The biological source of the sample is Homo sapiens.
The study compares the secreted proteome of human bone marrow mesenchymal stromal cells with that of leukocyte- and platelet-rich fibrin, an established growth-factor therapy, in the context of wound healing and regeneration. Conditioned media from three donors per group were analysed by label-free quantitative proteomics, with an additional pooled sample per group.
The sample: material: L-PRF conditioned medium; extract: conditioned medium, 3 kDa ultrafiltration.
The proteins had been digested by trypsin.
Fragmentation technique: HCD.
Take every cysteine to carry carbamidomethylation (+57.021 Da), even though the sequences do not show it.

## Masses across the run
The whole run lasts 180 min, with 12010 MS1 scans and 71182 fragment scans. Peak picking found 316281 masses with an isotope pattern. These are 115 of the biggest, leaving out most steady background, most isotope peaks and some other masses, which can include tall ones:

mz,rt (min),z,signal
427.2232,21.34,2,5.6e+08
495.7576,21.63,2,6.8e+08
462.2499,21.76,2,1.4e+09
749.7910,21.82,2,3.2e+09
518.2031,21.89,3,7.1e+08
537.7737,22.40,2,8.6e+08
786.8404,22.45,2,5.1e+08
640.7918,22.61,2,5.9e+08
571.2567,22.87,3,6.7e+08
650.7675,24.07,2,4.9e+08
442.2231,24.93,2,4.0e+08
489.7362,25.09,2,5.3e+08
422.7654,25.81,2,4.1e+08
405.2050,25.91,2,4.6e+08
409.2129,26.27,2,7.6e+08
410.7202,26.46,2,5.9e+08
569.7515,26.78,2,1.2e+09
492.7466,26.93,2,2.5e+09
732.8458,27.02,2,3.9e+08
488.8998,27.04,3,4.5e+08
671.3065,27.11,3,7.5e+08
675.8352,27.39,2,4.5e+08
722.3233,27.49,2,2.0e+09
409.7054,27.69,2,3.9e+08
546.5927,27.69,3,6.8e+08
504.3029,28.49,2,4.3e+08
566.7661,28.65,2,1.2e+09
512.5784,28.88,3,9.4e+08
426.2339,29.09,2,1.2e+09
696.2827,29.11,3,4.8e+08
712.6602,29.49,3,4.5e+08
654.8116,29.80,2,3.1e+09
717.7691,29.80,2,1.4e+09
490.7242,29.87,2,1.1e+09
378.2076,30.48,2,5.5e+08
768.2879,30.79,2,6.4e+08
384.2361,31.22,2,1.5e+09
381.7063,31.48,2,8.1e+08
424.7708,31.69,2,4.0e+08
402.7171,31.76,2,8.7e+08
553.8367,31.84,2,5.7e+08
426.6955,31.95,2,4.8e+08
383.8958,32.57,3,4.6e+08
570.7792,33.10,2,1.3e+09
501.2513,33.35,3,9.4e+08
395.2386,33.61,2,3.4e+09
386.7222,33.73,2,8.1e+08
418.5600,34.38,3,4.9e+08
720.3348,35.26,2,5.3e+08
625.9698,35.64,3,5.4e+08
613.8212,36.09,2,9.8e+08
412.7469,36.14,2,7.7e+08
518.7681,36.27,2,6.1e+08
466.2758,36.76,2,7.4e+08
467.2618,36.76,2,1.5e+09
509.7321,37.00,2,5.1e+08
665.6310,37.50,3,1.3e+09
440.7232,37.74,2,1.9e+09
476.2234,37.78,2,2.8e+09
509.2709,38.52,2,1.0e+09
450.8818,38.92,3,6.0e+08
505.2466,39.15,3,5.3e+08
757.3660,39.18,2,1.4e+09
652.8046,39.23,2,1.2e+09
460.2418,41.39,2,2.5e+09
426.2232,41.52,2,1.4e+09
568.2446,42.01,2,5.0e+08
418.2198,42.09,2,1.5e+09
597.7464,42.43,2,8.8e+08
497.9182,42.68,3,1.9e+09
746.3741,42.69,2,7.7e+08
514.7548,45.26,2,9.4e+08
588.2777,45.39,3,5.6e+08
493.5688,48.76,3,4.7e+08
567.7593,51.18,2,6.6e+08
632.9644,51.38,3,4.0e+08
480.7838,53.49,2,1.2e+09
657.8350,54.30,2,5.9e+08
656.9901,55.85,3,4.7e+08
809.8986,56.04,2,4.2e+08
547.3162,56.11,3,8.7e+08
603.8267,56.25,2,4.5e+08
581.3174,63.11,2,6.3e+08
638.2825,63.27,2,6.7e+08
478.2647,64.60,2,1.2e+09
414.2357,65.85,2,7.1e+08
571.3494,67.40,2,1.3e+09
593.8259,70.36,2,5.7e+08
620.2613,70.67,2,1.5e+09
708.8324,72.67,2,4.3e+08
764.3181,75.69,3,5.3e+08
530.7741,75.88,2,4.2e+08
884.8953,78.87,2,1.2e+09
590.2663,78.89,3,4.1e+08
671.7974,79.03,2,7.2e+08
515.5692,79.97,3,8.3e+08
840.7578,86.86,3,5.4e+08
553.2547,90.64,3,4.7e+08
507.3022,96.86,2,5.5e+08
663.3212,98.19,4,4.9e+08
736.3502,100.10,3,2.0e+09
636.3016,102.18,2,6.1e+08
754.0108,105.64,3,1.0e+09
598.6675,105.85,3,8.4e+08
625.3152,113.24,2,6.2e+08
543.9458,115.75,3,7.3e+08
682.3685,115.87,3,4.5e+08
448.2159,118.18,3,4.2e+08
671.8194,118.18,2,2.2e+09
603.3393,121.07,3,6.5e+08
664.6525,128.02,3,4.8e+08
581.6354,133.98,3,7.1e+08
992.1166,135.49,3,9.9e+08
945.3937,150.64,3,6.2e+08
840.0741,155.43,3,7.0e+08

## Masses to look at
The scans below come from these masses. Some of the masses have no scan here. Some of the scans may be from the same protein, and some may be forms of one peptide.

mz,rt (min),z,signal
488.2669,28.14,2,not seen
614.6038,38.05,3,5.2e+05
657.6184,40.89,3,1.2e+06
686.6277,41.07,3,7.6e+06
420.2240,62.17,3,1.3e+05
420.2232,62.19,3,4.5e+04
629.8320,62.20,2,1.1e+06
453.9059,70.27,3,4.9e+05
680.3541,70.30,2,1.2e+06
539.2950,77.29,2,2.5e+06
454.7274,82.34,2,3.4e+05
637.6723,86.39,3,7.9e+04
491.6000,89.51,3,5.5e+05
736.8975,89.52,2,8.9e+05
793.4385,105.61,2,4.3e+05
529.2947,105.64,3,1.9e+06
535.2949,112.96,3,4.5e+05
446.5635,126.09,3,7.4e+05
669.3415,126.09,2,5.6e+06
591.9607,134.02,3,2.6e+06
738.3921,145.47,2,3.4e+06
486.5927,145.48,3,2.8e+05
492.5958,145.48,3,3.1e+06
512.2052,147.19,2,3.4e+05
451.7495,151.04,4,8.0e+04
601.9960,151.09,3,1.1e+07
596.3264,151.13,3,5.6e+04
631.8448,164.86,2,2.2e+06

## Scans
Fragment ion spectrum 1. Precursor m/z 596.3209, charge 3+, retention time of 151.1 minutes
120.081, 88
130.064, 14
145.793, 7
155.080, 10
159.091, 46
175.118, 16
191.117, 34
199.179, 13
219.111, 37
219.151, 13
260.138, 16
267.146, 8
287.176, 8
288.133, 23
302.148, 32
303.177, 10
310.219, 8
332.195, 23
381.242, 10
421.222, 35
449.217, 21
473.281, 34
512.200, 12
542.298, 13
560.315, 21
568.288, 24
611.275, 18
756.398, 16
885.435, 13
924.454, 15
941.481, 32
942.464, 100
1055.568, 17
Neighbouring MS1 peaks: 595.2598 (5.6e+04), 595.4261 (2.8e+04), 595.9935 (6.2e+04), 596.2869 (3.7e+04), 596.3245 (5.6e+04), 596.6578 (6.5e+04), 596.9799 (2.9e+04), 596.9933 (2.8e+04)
Annotation:
175.118,y1 +R
303.177,y2 +Q
473.281,y4 +GL
560.315,y5 +S
756.398,y7 +N[Ammonia-loss]V
885.435,y8 +E
942.464,y9 +G
219.111,b2 +FA
332.195,b3 +L
542.298,y5-H2O
924.454,y9-H2O
191.117,a2
260.138,int(TW-CO)
288.133,int(TW)
120.081,imm(F)
159.091,imm(W)
ID: FALITWIGEN[Ammonia-loss]VSGLQR 75%

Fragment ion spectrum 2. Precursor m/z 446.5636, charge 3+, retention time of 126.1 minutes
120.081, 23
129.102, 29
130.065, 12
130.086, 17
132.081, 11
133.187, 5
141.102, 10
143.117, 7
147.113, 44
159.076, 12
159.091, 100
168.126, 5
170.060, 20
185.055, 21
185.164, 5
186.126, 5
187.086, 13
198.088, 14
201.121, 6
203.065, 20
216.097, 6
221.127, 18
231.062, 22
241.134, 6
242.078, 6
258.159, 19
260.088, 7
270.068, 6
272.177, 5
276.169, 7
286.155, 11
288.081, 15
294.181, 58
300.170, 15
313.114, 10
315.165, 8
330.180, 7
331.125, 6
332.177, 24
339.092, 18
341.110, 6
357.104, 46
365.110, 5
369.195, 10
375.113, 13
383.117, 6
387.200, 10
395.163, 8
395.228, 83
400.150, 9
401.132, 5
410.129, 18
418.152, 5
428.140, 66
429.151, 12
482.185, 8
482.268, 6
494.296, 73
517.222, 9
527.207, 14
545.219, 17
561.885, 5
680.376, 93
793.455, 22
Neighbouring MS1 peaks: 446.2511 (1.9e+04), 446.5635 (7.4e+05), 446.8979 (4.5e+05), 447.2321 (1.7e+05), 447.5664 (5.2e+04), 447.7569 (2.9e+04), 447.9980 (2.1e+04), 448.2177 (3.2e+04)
Annotation:
147.113,y1 +K
294.181,y2 +F
395.228,y3 +T
494.296,y4 +V
680.376,y5 +W
793.455,y6 +I
231.062,b2 +DD
288.081,b3 +G
375.113,b4 +S
545.219,b6 +AV
129.102,y1-H2O
130.086,y1-NH3
276.169,y2-H2O
332.177,y5-NH3++
270.068,b3-H2O
357.104,b4-H2O
428.140,b5-H2O
527.207,b6-H2O
203.065,a2
260.088,a3
517.222,a6
159.076,int(SA)
198.088,int(GSA-H2O)
201.121,int(VT)
216.097,int(GSA)
258.159,int(WV-CO)
272.177,int(IW-CO)
286.155,int(WV)
300.170,int(IW)
315.165,int(GSAV)
331.125,int(DGSA)
387.200,int(WVT)
120.081,imm(F)
159.091,imm(W)
ID: DDGSAVIWVTFK 99%

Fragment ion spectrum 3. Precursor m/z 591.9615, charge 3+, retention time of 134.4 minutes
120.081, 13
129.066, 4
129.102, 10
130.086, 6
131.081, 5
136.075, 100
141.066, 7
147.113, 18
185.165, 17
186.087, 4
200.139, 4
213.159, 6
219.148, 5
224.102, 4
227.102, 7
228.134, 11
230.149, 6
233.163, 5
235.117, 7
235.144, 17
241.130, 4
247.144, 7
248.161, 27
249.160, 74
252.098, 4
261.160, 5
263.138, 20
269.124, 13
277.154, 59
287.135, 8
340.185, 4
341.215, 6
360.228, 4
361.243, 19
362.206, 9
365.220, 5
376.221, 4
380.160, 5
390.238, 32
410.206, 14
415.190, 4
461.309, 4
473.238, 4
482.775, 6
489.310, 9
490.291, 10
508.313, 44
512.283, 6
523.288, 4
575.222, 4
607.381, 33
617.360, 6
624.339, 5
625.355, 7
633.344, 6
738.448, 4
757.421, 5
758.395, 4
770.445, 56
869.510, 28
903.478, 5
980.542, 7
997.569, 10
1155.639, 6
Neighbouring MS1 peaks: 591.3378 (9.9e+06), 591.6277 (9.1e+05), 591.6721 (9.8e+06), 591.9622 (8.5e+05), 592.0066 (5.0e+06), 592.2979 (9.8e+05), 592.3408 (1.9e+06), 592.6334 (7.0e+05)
Annotation: no assignments
ID: no confident match

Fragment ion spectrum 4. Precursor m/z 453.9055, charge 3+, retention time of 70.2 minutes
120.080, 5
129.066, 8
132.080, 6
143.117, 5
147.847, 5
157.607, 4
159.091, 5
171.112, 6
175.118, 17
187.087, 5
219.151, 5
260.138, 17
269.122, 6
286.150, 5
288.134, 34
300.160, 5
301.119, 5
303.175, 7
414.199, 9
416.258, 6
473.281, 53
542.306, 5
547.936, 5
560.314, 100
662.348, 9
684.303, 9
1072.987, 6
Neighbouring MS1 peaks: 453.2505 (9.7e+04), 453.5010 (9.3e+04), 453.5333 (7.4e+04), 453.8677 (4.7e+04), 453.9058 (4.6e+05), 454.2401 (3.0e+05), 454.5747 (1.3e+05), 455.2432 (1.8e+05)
Annotation:
175.118,y1 +R
303.175,y2 +Q
416.258,y3 +L
473.281,y4 +G
560.314,y5 +S
288.134,b2 +TW
286.150,y2-NH3
542.306,y5-H2O
684.303,b6-NH3
260.138,a2
143.117,int(IG-CO)
171.112,int(IG)
414.199,int(IGEN)
159.091,imm(W)
ID: TWIGENVSGLQR 99%

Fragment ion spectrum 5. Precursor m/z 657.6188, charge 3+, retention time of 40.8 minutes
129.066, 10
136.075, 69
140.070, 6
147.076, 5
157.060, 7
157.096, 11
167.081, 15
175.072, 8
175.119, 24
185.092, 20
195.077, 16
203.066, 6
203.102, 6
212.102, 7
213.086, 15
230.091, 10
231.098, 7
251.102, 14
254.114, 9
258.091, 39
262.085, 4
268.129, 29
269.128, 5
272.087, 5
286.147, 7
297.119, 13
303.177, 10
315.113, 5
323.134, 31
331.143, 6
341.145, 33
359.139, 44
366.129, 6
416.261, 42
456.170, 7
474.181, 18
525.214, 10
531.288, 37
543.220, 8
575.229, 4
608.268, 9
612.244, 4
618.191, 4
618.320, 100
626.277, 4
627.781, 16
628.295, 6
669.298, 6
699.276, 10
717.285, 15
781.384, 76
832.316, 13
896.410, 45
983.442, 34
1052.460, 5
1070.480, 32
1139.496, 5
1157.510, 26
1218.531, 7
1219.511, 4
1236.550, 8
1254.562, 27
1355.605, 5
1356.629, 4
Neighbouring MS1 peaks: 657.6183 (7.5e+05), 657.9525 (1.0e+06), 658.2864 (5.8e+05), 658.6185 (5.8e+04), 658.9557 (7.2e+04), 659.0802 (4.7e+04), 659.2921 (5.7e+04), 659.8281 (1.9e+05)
Annotation:
175.119,y1 +R
303.177,y2 +Q
416.261,y3 +L
531.288,y4 +D
618.320,y5 +S
781.384,y6 +Y
896.410,y7 +D
983.442,y8 +S
1070.480,y9 +S
1157.510,y10 +S
1254.562,y11 +P
627.781,y11++
1355.605,y12 +T
231.098,b2 +ET
717.285,b6
286.147,y2-NH3
1052.460,y9-H2O
1139.496,y10-H2O
1236.550,y11-H2O
669.298,y12-H2O++
213.086,b2-H2O
341.145,b3-H2O
699.276,b6-H2O
203.102,a2
147.076,int(SS-CO)
157.060,int(SS-H2O)
157.096,int(PS-CO)
167.081,int(PS-H2O)
175.072,int(SS)
185.092,int(PS)
203.066,int(SD)
251.102,int(YS)
258.091,int(PC)
262.085,int(CT)
359.139,int(PCT)
366.129,int(SDY)
474.181,int(PSSSD)
543.220,int(PCTPS)
136.075,imm(Y)
ID: ETQPCTPSSSDYSDLQR 99%

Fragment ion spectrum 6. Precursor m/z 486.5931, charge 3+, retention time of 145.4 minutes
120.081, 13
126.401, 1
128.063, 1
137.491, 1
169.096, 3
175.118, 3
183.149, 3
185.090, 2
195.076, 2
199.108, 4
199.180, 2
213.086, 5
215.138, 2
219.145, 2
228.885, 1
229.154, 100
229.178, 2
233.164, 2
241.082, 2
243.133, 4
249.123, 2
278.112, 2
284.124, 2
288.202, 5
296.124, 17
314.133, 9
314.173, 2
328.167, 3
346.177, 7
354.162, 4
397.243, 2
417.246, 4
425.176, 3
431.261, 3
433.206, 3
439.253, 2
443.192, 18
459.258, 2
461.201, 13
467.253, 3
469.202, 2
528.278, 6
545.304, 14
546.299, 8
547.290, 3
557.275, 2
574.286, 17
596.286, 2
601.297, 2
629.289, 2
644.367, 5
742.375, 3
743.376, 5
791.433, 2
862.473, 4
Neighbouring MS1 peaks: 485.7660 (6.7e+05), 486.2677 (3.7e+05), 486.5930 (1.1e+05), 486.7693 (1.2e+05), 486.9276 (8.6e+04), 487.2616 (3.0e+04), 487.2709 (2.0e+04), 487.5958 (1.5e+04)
Annotation:
175.118,y1 +R
288.202,y2 +L
417.246,y3 +E
545.304,y4 +Q
644.367,y5 +V
791.433,y6 +F
862.473,y7 +A
241.082,b2 +[Glu->pyro-Glu]-EE
354.162,b3 +I
467.253,b4 +I
596.286,b5 +E
528.278,y4-NH3
314.173,y5-NH3++
213.086,a2
439.253,a4
120.081,imm(F)
ID: [Glu->pyro-Glu]-EEIIEAFVQELR 70%

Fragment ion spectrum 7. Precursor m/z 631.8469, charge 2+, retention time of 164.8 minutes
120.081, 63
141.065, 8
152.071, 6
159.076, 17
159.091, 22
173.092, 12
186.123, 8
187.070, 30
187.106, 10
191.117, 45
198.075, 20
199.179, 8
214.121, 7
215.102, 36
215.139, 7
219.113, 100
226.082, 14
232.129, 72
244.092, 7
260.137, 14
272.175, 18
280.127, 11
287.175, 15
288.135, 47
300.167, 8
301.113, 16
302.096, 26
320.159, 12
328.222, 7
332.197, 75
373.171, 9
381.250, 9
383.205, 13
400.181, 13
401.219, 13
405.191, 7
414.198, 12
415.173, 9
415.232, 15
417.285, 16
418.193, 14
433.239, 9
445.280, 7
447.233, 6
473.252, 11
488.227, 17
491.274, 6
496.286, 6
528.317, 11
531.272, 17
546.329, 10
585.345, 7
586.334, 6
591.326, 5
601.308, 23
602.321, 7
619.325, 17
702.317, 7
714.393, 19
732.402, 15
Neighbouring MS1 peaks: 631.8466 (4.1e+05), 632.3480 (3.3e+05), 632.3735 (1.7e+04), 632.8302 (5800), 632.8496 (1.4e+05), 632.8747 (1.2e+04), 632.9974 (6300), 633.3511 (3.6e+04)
Annotation:
232.129,y2 +NV
418.193,y4 +GE
531.272,y5 +I
219.113,b2 +FA
332.197,b3 +L
445.280,b4 +I
546.329,b5 +T
732.402,b6 +W
215.102,y2-NH3
400.181,y4-H2O
528.317,b5-H2O
714.393,b6-H2O
191.117,a2
417.285,a4
159.076,int(GE-CO)
187.070,int(GE)
215.139,int(IT)
226.082,int(EN-H2O)
244.092,int(EN)
260.137,int(TW-CO)
288.135,int(TW)
301.113,int(GEN)
328.222,int(LIT)
383.205,int(ITW-H2O)
401.219,int(ITW)
414.198,int(IGEN)
120.081,imm(F)
159.091,imm(W)
ID: FALITWIGENV 90%

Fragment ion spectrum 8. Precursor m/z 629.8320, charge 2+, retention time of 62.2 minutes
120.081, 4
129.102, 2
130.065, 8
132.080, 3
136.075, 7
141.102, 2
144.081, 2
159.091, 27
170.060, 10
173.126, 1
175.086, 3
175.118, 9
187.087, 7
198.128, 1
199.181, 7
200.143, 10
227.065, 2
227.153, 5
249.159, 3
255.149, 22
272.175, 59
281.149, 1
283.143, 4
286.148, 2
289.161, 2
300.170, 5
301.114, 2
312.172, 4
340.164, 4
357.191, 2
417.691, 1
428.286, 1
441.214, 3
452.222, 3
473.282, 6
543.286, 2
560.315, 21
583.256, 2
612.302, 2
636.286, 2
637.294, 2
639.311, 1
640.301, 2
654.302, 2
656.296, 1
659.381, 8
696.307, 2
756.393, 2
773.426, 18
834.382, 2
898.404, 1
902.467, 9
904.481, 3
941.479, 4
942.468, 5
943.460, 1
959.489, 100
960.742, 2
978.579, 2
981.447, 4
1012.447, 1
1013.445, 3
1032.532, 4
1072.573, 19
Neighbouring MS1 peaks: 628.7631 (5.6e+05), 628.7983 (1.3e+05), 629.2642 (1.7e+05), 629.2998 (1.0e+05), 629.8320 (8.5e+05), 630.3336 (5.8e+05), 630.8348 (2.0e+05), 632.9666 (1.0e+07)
Against scan 4, this peptide measures about 101.05 Da lighter. Recurring here: that scan's y1, y4 and y5.
Annotation:
175.118,y1 +R
473.282,y4 +GLQ
560.315,y5 +S
659.381,y6 +V
773.426,y7 +N
902.467,y8 +E
959.489,y9 +G
1072.573,y10 +I
300.170,b2 +WI
357.191,b3 +G
286.148,y2-NH3
543.286,y5-NH3
756.393,y7-NH3
941.479,y9-H2O
942.468,y9-NH3
583.256,b5-NH3
272.175,a2
301.114,int(GEN)
159.091,imm(W)
ID: WIGENVSGLQR 99%

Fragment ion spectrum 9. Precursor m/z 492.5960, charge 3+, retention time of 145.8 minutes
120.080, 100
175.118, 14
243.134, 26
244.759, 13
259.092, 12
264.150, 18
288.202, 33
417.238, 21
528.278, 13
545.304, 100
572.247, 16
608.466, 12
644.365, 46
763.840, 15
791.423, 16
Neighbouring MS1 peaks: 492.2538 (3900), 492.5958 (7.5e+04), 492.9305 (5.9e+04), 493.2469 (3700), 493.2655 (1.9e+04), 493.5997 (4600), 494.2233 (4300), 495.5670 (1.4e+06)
Annotation:
175.118,y1 +R
288.202,y2 +L
417.238,y3 +E
545.304,y4 +Q
644.365,y5 +V
259.092,b2 +EE
528.278,y4-NH3
264.150,y4-H2O++
243.134,int(EI)
120.080,imm(F)
ID: EEIIEAFVQELR 99%

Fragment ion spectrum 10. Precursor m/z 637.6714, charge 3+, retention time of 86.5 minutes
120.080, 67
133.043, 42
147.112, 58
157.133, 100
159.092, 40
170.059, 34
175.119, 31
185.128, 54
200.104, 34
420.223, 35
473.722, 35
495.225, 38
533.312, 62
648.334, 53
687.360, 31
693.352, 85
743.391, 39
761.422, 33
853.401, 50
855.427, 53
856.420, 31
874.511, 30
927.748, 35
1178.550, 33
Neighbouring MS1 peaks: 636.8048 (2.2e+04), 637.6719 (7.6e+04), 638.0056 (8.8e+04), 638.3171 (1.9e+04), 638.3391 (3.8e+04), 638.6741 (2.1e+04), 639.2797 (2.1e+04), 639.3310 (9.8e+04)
Annotation:
147.112,y1 +K
420.223,y3 +CL
533.312,y4 +I
648.334,y5 +D
761.422,y6 +L
874.511,y7 +L
693.352,y12++
185.128,b2 +LA
855.427,y15-NH3++
157.133,a2
200.104,int(AQ)
133.043,imm(C(cam))
ID: LAQNVGTTHDLLDICLK 99%

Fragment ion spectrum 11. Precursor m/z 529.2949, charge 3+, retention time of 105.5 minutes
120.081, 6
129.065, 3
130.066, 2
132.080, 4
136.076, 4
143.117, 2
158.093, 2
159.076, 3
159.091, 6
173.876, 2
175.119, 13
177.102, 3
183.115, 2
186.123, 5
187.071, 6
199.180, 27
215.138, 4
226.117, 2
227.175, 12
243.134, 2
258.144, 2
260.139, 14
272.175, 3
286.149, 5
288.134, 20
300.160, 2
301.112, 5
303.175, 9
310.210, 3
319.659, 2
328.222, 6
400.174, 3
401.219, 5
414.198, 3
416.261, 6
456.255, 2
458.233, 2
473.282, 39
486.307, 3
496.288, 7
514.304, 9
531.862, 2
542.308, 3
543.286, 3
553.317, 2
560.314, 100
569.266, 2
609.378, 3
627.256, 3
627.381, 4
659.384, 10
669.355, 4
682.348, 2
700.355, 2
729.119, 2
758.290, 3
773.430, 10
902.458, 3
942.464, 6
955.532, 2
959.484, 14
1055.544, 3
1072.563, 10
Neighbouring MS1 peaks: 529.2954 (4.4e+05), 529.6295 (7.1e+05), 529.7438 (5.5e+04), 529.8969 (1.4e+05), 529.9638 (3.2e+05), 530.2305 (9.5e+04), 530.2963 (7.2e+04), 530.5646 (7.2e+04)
Compared with scan 4, this peptide measures about 226.17 Da heavier. Recurring here: that scan's y1, y2, y3, y4 and y5. Shifted by that mass: scan 4's b2 to 514.304 (b4 here).
Annotation:
175.119,y1 +R
303.175,y2 +Q
416.261,y3 +L
473.282,y4 +G
560.314,y5 +S
659.384,y6 +V
773.430,y7 +N
902.458,y8 +E
959.484,y9 +G
1072.563,y10 +I
227.175,b2 +LI
328.222,b3 +T
514.304,b4 +W
627.381,b5 +I
158.093,y1-NH3
286.149,y2-NH3
456.255,y4-NH3
542.308,y5-H2O
543.286,y5-NH3
942.464,y9-NH3
1055.544,y10-NH3
310.210,b3-H2O
496.288,b4-H2O
609.378,b5-H2O
199.180,a2
486.307,a4
159.076,int(GE-CO)
187.071,int(GE)
215.138,int(IT)
258.144,int(SGL)
260.139,int(TW-CO)
288.134,int(TW)
301.112,int(GEN)
401.219,int(ITW)
414.198,int(IGEN)
159.091,imm(W)
ID: LITWIGENVSGLQR 99%

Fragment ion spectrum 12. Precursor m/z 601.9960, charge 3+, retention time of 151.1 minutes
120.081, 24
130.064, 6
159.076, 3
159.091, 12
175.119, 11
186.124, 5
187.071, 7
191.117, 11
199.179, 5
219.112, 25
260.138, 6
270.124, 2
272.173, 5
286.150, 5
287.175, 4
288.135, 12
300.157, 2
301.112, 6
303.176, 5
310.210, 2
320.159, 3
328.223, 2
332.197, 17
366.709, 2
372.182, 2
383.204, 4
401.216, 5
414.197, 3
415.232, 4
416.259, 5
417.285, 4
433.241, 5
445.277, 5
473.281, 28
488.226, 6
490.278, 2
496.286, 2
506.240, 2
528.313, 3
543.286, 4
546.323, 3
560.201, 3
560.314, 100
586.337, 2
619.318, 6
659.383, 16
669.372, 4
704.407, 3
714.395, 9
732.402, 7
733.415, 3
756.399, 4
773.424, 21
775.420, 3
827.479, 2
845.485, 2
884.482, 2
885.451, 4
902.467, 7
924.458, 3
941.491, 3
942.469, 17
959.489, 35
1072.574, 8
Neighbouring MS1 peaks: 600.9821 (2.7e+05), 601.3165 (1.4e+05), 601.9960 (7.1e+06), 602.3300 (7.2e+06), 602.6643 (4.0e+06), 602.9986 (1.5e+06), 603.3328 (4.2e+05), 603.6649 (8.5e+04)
Against scan 11, this peptide measures about 218.10 Da heavier. Shared peaks include scan 11's y3, y4, y5, y6, y7, y8, y9 and y10. Moved by the same mass: that scan's b2 to 445.277 (b4 here), b3 to 546.323 (b5 here), b4 to 732.402 (b6 here), b5 to 845.485 (b7 here).
Annotation:
175.119,y1 +R
303.176,y2 +Q
416.259,y3 +L
473.281,y4 +G
560.314,y5 +S
659.383,y6 +V
773.424,y7 +N
902.467,y8 +E
959.489,y9 +G
1072.574,y10 +I
219.112,b2 +FA
332.197,b3 +L
445.277,b4 +I
546.323,b5 +T
732.402,b6 +W
845.485,b7 +I
286.150,y2-NH3
543.286,y5-NH3
756.399,y7-NH3
885.451,y8-NH3
941.491,y9-H2O
942.469,y9-NH3
528.313,b5-H2O
714.395,b6-H2O
827.479,b7-H2O
191.117,a2
417.285,a4
704.407,a6
159.076,int(GE-CO)
187.071,int(GE)
260.138,int(TW-CO)
270.124,int(TW-H2O)
288.135,int(TW)
300.157,int(IGE)
301.112,int(GEN)
310.210,int(LIT-H2O)
328.223,int(LIT)
383.204,int(ITW-H2O)
401.216,int(ITW)
414.197,int(IGEN)
120.081,imm(F)
159.091,imm(W)
ID: FALITWIGENVSGLQR 99%

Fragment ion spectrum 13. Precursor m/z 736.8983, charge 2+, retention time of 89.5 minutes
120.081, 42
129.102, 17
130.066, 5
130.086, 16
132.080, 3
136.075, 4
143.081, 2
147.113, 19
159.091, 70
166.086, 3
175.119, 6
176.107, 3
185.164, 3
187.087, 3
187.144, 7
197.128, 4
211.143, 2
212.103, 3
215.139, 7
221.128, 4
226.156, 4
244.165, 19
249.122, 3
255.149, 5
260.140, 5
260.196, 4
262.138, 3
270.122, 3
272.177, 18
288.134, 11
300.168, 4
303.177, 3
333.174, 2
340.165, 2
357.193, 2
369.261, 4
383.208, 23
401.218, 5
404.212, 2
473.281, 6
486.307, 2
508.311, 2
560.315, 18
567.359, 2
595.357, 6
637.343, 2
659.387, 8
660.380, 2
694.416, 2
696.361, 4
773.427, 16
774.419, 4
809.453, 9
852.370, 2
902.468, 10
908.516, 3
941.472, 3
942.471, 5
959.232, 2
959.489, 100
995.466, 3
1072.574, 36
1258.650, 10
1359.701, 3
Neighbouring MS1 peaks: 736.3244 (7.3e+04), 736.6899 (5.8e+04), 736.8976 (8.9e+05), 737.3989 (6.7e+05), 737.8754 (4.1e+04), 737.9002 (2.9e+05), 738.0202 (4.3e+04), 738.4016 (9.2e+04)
Relative to scan 11, this peptide measures about 113.08 Da lighter. Shared peaks include scan 11's y2, y4, y5, y6, y7, y8, y9 and y10. Shifted by that mass: that scan's b3 to 215.139 (b2 here), b4 to 401.218 (b3 here).
Annotation:
175.119,y1 +R
303.177,y2 +Q
473.281,y4 +GL
560.315,y5 +S
659.387,y6 +V
773.427,y7 +N
902.468,y8 +E
959.489,y9 +G
1072.574,y10 +I
1258.650,y11 +W
1359.701,y12 +T
215.139,b2 +IT
401.218,b3 +W
941.472,y9-H2O
942.471,y9-NH3
197.128,b2-H2O
383.208,b3-H2O
187.144,a2
260.140,int(TW-CO)
270.122,int(TW-H2O)
272.177,int(WI-CO)
288.134,int(TW)
300.168,int(WI)
357.193,int(WIG)
159.091,imm(W)
ID: ITWIGENVSGLQR 99%

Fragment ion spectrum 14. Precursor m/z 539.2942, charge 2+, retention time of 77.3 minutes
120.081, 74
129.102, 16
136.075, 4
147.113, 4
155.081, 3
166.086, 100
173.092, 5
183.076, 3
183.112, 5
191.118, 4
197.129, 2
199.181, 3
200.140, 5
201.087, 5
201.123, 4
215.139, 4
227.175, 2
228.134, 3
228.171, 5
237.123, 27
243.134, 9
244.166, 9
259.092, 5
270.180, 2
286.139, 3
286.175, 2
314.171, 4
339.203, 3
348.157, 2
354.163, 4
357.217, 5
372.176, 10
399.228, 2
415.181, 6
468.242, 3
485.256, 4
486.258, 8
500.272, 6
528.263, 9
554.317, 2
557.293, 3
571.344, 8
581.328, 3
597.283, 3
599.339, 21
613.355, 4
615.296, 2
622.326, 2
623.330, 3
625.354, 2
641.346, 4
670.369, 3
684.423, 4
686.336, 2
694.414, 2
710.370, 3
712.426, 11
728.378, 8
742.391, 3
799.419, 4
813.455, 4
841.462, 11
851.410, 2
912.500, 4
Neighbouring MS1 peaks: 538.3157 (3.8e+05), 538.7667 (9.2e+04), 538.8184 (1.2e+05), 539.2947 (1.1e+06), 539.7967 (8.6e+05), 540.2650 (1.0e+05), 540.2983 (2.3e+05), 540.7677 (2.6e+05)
Annotation:
166.086,y1 +F
237.123,y2 +A
228.171,b2 +VK
357.217,b3 +E
486.258,b4 +E
599.339,b5 +I
712.426,b6 +I
841.462,b7 +E
912.500,b8 +A
348.157,y3-H2O
339.203,b3-H2O
468.242,b4-H2O
581.328,b5-H2O
694.414,b6-H2O
571.344,a5
173.092,int(EA-CO)
183.076,int(EA-H2O)
199.181,int(II-CO)
201.087,int(EA)
215.139,int(EI-CO)
227.175,int(II)
243.134,int(EI)
259.092,int(EE)
314.171,int(IEA)
354.163,int(EEI-H2O)
372.176,int(EEI)
500.272,int(KEEI)
120.081,imm(F)
ID: VKEEIIEAF 99%

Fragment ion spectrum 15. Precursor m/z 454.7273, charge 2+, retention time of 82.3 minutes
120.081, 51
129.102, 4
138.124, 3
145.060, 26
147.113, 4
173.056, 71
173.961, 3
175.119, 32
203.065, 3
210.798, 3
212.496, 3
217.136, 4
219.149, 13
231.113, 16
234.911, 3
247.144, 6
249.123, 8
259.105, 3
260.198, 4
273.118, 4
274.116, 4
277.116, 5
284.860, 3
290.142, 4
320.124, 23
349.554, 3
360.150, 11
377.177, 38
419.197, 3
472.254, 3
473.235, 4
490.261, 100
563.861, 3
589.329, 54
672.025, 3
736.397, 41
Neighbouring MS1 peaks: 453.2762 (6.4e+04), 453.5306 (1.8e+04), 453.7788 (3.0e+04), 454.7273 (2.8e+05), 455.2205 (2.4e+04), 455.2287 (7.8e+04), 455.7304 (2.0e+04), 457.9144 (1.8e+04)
Annotation:
175.119,y1 +R
290.142,y2 +D
377.177,y3 +S
490.261,y4 +I
589.329,y5 +V
736.397,y6 +F
173.056,b1 +[Carbamyl]-E
320.124,b2 +F
273.118,y2-NH3
360.150,y3-NH3
472.254,y4-H2O
473.235,y4-NH3
145.060,a1
203.065,int(SD)
219.149,int(FV-CO)
247.144,int(FV)
120.081,imm(F)
ID: [Carbamyl]-EFVISDR 90%

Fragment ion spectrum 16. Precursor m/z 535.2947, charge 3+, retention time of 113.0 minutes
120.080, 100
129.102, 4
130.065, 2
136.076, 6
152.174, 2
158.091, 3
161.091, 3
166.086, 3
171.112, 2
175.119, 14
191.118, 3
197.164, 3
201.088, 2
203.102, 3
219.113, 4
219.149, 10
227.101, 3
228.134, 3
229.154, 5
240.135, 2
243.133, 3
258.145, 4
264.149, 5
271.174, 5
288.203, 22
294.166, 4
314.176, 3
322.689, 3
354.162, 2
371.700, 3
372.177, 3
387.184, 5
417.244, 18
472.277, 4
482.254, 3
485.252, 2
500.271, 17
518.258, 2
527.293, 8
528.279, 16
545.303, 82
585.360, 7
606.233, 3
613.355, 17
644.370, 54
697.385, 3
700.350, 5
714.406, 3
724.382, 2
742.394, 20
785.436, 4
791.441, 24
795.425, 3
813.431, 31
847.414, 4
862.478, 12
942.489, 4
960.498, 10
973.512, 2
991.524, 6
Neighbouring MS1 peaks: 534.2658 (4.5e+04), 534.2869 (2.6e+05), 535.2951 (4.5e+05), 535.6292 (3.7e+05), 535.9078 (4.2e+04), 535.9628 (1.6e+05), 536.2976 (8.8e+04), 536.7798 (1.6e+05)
Against scan 9, this peptide measures about 128.10 Da heavier. The peaks in common include scan 9's y1, y2, y3, y4 and y5. Moved by the same mass: that scan's b2 to 387.184 (b3 here).
Annotation:
175.119,y1 +R
288.203,y2 +L
417.244,y3 +E
545.303,y4 +Q
644.370,y5 +V
322.689,y5++
791.441,y6 +F
862.478,y7 +A
991.524,y8 +E
258.145,b2 +KE
387.184,b3 +E
500.271,b4 +I
613.355,b5 +I
742.394,b6 +E
371.700,b6++
813.431,b7 +A
960.498,b8 +F
158.091,y1-NH3
271.174,y2-NH3
527.293,y4-H2O
528.279,y4-NH3
264.149,y4-H2O++
314.176,y5-NH3++
973.512,y8-H2O
240.135,b2-H2O
482.254,b4-H2O
724.382,b6-H2O
795.425,b7-H2O
942.489,b8-H2O
472.277,a4
585.360,a5
714.406,a6
785.436,a7
191.118,int(AF-CO)
201.088,int(EA)
219.113,int(AF)
228.134,int(VQ)
243.133,int(EI)
354.162,int(EEI-H2O)
372.177,int(EEI)
120.080,imm(F)
ID: KEEIIEAFVQELR 99%

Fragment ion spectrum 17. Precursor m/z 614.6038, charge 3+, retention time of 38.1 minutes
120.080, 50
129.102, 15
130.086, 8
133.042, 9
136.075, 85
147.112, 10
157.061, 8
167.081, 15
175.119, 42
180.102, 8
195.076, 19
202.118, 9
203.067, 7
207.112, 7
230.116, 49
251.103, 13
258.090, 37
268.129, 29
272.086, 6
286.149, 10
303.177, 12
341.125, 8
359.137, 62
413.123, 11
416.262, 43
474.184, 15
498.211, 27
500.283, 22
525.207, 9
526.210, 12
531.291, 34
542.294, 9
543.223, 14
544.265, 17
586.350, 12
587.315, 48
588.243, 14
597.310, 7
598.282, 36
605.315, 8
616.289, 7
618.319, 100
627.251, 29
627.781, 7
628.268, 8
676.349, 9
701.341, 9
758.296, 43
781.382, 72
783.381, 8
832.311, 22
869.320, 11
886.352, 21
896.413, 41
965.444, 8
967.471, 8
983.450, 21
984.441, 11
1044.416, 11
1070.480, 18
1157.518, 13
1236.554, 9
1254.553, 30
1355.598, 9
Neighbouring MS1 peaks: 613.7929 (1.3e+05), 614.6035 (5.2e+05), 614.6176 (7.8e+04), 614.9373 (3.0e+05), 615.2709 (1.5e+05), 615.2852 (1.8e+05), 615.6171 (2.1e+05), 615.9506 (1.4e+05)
Against scan 5, this peptide measures about 129.05 Da lighter. The peaks in common include that scan's y6, y7, y8, y9, y10, y11, y11++ and y12. Moved by the same mass: scan 5's b6 to 588.243 (b5 here).
Annotation:
175.119,y1 +R
303.177,y2 +Q
416.262,y3 +L
531.291,y4 +D
618.319,y5 +S
781.382,y6 +Y
896.413,y7 +D
983.450,y8 +S
1070.480,y9 +S
1157.518,y10 +S
1254.553,y11 +P
627.781,y11++
1355.598,y12 +T
230.116,b2 +TQ
588.243,b5 +PCT
286.149,y2-NH3
965.444,y8-H2O
1236.554,y11-H2O
202.118,a2
203.067,int(SD)
251.103,int(YS)
258.090,int(PC)
341.125,int(PCT-H2O)
359.137,int(PCT)
474.184,int(PSSSD)
543.223,int(PCTPS)
133.042,imm(C(cam))
136.075,imm(Y)
ID: TQPCTPSSSDYSDLQR 99%

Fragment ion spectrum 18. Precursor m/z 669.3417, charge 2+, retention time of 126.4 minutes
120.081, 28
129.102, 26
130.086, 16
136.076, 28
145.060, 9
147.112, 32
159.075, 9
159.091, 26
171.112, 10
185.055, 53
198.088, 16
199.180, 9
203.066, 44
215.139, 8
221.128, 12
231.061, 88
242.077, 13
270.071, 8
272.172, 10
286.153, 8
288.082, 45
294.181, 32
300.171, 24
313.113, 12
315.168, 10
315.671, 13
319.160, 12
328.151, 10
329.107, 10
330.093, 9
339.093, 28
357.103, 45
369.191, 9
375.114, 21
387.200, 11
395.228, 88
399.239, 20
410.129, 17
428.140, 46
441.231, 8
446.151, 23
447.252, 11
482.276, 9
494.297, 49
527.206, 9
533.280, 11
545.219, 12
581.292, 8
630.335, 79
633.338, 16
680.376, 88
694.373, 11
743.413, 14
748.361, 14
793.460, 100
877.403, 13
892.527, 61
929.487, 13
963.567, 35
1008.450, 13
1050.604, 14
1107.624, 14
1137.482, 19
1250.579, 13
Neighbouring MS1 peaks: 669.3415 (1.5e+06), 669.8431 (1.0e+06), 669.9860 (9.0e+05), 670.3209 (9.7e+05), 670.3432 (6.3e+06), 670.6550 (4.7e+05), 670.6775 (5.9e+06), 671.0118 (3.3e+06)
The same neutral mass as scan 2, at another charge and at about the same time. Shared peaks include scan 2's b4, b6, y1, y2, y3, y4, y5 and y6.
Annotation:
147.112,y1 +K
294.181,y2 +F
395.228,y3 +T
494.297,y4 +V
680.376,y5 +W
793.460,y6 +I
892.527,y7 +V
963.567,y8 +A
1050.604,y9 +S
1107.624,y10 +G
231.061,b2 +DD
288.082,b3 +G
375.114,b4 +S
446.151,b5 +A
545.219,b6 +V
129.102,y1-H2O
130.086,y1-NH3
270.071,b3-H2O
357.103,b4-H2O
428.140,b5-H2O
527.206,b6-H2O
203.066,a2
145.060,int(GS)
159.075,int(SA)
171.112,int(AV)
286.153,int(WV)
300.171,int(IW)
315.168,int(GSAV)
369.191,int(WVT-H2O)
387.200,int(WVT)
399.239,int(VIW)
120.081,imm(F)
159.091,imm(W)
ID: DDGSAVIWVTFK 99%
Probably mixed in: M[Oxidation]GPTELLIEMEDWKGDK (3+, m/z 669.99): y3 319.160, y4 447.252, y5 633.338, y6 748.361, y7 877.403, y8 1008.450, y9 1137.482

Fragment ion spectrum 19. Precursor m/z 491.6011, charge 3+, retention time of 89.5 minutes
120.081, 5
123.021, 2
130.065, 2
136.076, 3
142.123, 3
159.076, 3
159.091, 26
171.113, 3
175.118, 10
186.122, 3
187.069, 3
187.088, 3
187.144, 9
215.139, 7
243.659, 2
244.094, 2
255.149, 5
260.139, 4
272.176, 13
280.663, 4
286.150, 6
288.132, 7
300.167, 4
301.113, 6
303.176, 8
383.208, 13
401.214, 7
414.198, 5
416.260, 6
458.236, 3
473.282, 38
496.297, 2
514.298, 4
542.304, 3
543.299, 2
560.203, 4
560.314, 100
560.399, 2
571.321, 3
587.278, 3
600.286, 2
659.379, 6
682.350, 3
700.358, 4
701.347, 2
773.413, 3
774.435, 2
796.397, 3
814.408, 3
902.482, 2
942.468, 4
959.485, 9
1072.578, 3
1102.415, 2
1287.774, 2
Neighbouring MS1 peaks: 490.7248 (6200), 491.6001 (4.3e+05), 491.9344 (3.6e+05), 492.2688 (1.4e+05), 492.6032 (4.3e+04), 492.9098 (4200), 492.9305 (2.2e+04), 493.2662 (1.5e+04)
The same neutral mass as scan 13, in a different charge state and at about the same time. The peaks in common include that scan's y1, y2, y4, y5, y6, y7, y9 and y10.
Annotation:
175.118,y1 +R
303.176,y2 +Q
416.260,y3 +L
473.282,y4 +G
560.314,y5 +S
280.663,y5++
659.379,y6 +V
773.413,y7 +N
959.485,y9 +GE
1072.578,y10 +I
215.139,b2 +IT
401.214,b3 +W
514.298,b4 +I
571.321,b5 +G
700.358,b6 +E
814.408,b7 +N
286.150,y2-NH3
542.304,y5-H2O
942.468,y9-NH3
383.208,b3-H2O
496.297,b4-H2O
682.350,b6-H2O
796.397,b7-H2O
187.144,a2
159.076,int(GE-CO)
171.113,int(IG)
187.069,int(GE)
244.094,int(EN)
260.139,int(TW-CO)
272.176,int(WI-CO)
288.132,int(TW)
300.167,int(WI)
301.113,int(GEN)
414.198,int(IGEN)
458.236,int(TWIG)
159.091,imm(W)
ID: ITWIGENVSGLQR 99%

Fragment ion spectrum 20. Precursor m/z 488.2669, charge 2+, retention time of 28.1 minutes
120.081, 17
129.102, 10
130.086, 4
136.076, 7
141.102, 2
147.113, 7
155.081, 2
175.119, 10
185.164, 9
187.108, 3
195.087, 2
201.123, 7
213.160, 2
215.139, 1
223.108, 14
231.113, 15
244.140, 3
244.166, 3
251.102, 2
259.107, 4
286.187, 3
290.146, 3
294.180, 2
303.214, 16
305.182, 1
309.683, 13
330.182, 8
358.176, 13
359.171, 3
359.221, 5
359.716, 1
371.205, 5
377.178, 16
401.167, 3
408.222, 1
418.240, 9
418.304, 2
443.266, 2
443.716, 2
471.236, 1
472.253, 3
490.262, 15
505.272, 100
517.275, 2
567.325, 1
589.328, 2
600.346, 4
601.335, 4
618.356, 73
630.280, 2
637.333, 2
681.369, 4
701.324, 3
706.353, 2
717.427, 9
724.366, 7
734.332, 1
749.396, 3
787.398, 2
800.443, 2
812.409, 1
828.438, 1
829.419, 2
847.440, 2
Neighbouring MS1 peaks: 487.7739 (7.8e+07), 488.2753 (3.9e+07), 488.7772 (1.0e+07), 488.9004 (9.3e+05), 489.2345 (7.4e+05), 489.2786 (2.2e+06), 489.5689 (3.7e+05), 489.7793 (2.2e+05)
Annotation:
147.113,y1 +K
303.214,y2 +R
418.240,y3 +D
505.272,y4 +S
618.356,y5 +I
309.683,y5++
717.427,y6 +V
259.107,b2 +[Glu->pyro-Glu]-EF
358.176,b3 +V
829.419,b7
129.102,y1-H2O
130.086,y1-NH3
286.187,y2-NH3
600.346,y5-H2O
601.335,y5-NH3
231.113,a2
330.182,a3
185.164,int(VI-CO)
201.123,int(IS)
213.160,int(VI)
472.253,int(ISDR)
120.081,imm(F)
ID: [Glu->pyro-Glu]-EFVISDRK 75%

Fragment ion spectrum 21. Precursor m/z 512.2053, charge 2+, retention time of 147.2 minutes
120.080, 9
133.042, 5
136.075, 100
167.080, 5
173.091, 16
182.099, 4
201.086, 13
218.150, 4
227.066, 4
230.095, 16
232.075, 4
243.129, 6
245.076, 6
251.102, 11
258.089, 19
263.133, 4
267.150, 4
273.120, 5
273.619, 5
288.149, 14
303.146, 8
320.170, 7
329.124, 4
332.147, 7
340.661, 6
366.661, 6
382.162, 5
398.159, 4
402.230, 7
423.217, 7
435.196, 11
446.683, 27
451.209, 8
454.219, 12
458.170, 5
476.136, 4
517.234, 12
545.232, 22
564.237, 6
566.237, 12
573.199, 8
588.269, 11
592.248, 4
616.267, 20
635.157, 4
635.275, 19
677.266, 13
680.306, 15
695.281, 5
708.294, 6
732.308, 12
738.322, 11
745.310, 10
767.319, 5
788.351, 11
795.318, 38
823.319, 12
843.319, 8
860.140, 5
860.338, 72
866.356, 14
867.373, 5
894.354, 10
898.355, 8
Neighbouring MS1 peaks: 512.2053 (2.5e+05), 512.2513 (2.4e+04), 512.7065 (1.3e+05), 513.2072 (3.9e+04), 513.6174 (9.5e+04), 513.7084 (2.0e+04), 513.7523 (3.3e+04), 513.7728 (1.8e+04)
Annotation:
476.136,y3 +CHC
823.319,y6 +YAL
894.354,y7 +A
201.086,b2 +EA
708.294,b6
173.091,a2
680.306,a6
133.042,imm(C(cam))
136.075,imm(Y)
ID: EAYALCHC 60%

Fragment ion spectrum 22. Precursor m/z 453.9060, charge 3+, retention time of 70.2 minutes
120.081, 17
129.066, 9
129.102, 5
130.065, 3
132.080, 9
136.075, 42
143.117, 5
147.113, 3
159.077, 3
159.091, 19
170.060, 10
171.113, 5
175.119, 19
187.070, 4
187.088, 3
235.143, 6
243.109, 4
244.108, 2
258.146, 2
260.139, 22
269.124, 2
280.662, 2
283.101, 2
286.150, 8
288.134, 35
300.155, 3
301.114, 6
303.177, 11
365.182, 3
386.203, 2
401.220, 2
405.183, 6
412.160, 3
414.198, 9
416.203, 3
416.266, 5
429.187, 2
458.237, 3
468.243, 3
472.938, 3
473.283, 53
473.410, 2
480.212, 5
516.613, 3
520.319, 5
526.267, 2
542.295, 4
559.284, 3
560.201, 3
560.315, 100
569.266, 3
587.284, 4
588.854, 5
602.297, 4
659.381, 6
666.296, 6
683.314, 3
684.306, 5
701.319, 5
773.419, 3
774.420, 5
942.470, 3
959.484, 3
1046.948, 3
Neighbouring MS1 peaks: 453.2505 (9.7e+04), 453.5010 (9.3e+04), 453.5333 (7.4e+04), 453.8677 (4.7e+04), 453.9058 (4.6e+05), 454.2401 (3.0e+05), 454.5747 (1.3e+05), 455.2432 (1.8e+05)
The same precursor as scan 4 and at about the same time. Shared peaks include scan 4's b2, y1, y2, y3, y4 and y5.
Annotation:
175.119,y1 +R
303.177,y2 +Q
416.266,y3 +L
473.283,y4 +G
560.315,y5 +S
280.662,y5++
659.381,y6 +V
773.419,y7 +N
959.484,y9 +GE
288.134,b2 +TW
401.220,b3 +I
458.237,b4 +G
587.284,b5 +E
701.319,b6 +N
286.150,y2-NH3
542.295,y5-H2O
942.470,y9-NH3
569.266,b5-H2O
683.314,b6-H2O
684.306,b6-NH3
260.139,a2
559.284,a5
143.117,int(IG-CO)
159.077,int(GE-CO)
171.113,int(IG)
187.070,int(GE)
258.146,int(SGL)
283.101,int(GEN-H2O)
300.155,int(IGE)
301.114,int(GEN)
386.203,int(SGLQ)
414.198,int(IGEN)
159.091,imm(W)
ID: TWIGENVSGLQR 99%

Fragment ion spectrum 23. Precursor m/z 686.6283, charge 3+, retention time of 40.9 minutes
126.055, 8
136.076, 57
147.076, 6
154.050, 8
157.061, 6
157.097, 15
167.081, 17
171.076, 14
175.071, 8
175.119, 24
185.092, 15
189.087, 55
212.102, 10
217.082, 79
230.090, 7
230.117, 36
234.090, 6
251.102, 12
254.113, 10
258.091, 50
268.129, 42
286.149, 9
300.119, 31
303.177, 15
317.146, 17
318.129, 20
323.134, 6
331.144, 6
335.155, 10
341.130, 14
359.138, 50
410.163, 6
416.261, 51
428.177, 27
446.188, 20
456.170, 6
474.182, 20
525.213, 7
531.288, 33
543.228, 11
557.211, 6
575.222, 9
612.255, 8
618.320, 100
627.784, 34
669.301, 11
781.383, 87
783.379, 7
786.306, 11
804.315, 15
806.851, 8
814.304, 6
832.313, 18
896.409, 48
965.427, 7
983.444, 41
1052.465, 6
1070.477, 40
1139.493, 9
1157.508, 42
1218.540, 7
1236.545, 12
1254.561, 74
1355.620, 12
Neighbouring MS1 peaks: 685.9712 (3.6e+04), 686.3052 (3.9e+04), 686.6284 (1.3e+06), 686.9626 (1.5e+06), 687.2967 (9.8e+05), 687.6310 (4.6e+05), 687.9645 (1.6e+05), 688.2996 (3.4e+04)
Relative to scan 5, the neutral mass is about 87.03 Da heavier. Shared peaks include scan 5's y5, y6, y7, y8, y9, y10, y11 and y11++. Shifted by that mass: scan 5's b2 to 318.129 (b3 here), b6 to 804.315 (b7 here).
Annotation:
175.119,y1 +R
303.177,y2 +Q
416.261,y3 +L
531.288,y4 +D
618.320,y5 +S
781.383,y6 +Y
896.409,y7 +D
983.444,y8 +S
1070.477,y9 +S
1157.508,y10 +S
1254.561,y11 +P
627.784,y11++
806.851,y14++ +PCT
217.082,b2 +SE
318.129,b3 +T
446.188,b4 +Q
804.315,b7 +PCT
286.149,y2-NH3
965.427,y8-H2O
1052.465,y9-H2O
1139.493,y10-H2O
1236.545,y11-H2O
669.301,y12-H2O++
300.119,b3-H2O
428.177,b4-H2O
786.306,b7-H2O
189.087,a2
147.076,int(SS-CO)
157.061,int(SS-H2O)
157.097,int(PS-CO)
167.081,int(PS-H2O)
175.071,int(SS)
185.092,int(PS)
251.102,int(YS)
258.091,int(PC)
341.130,int(PCT-H2O)
359.138,int(PCT)
474.182,int(PSSSD)
136.076,imm(Y)
ID: SETQPCTPSSSDYSDLQR 99%

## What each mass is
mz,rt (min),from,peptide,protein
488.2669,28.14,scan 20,[Glu->pyro-Glu]-EFVISDRK (uncertain),"COTL1, if the peptide is right"
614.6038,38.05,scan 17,TQPCTPSSSDYSDLQR,VASP
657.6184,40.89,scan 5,ETQPCTPSSSDYSDLQR,VASP
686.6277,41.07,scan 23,SETQPCTPSSSDYSDLQR,VASP
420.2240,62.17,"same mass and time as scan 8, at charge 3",WIGENVSGLQR,COTL1
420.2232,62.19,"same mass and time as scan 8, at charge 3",WIGENVSGLQR,COTL1
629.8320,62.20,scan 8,WIGENVSGLQR,COTL1
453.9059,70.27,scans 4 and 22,TWIGENVSGLQR,COTL1
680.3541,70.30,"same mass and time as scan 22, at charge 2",TWIGENVSGLQR,COTL1
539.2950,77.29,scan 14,VKEEIIEAF,VASP
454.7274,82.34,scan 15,[Carbamyl]-EFVISDR,COTL1
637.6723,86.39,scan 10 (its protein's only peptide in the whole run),LAQNVGTTHDLLDICLK,BLMH (rests on one peptide)
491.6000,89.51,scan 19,ITWIGENVSGLQR,COTL1
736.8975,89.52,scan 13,ITWIGENVSGLQR,COTL1
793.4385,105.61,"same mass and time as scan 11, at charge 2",LITWIGENVSGLQR,COTL1
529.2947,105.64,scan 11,LITWIGENVSGLQR,COTL1
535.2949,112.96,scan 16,KEEIIEAFVQELR,VASP
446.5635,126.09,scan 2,DDGSAVIWVTFK,COTL1
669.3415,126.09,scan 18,DDGSAVIWVTFK,COTL1
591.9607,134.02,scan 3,unassigned,-
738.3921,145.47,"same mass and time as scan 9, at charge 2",EEIIEAFVQELR,VASP
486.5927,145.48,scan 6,[Glu->pyro-Glu]-EEIIEAFVQELR (uncertain),"VASP, if the peptide is right"
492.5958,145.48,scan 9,EEIIEAFVQELR,VASP
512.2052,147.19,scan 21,EAYALCHC (uncertain),"COPS6, if the peptide is right"
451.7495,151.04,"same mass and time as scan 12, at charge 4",FALITWIGENVSGLQR,COTL1
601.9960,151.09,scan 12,FALITWIGENVSGLQR,COTL1
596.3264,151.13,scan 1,FALITWIGEN[Ammonia-loss]VSGLQR (uncertain),"COTL1, if the peptide is right"
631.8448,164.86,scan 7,FALITWIGENV,COTL1

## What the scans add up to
- Scans 2, 4, 7, 8, 11, 12, 13, 15, 18, 19 and 22: 8 peptides of Coactosin-like protein (COTL1, Q14019). These scans cover residues 19-30, 76-91 and 111-117 of its 142 residues. Scans 1 and 20 may belong here too.
- Scans 5, 9, 14, 16, 17 and 23: 6 peptides of Vasodilator-stimulated phosphoprotein (VASP, P50552). These scans cover residues 329-346 and 362-375 of its 380 residues. Scan 6 may belong here too.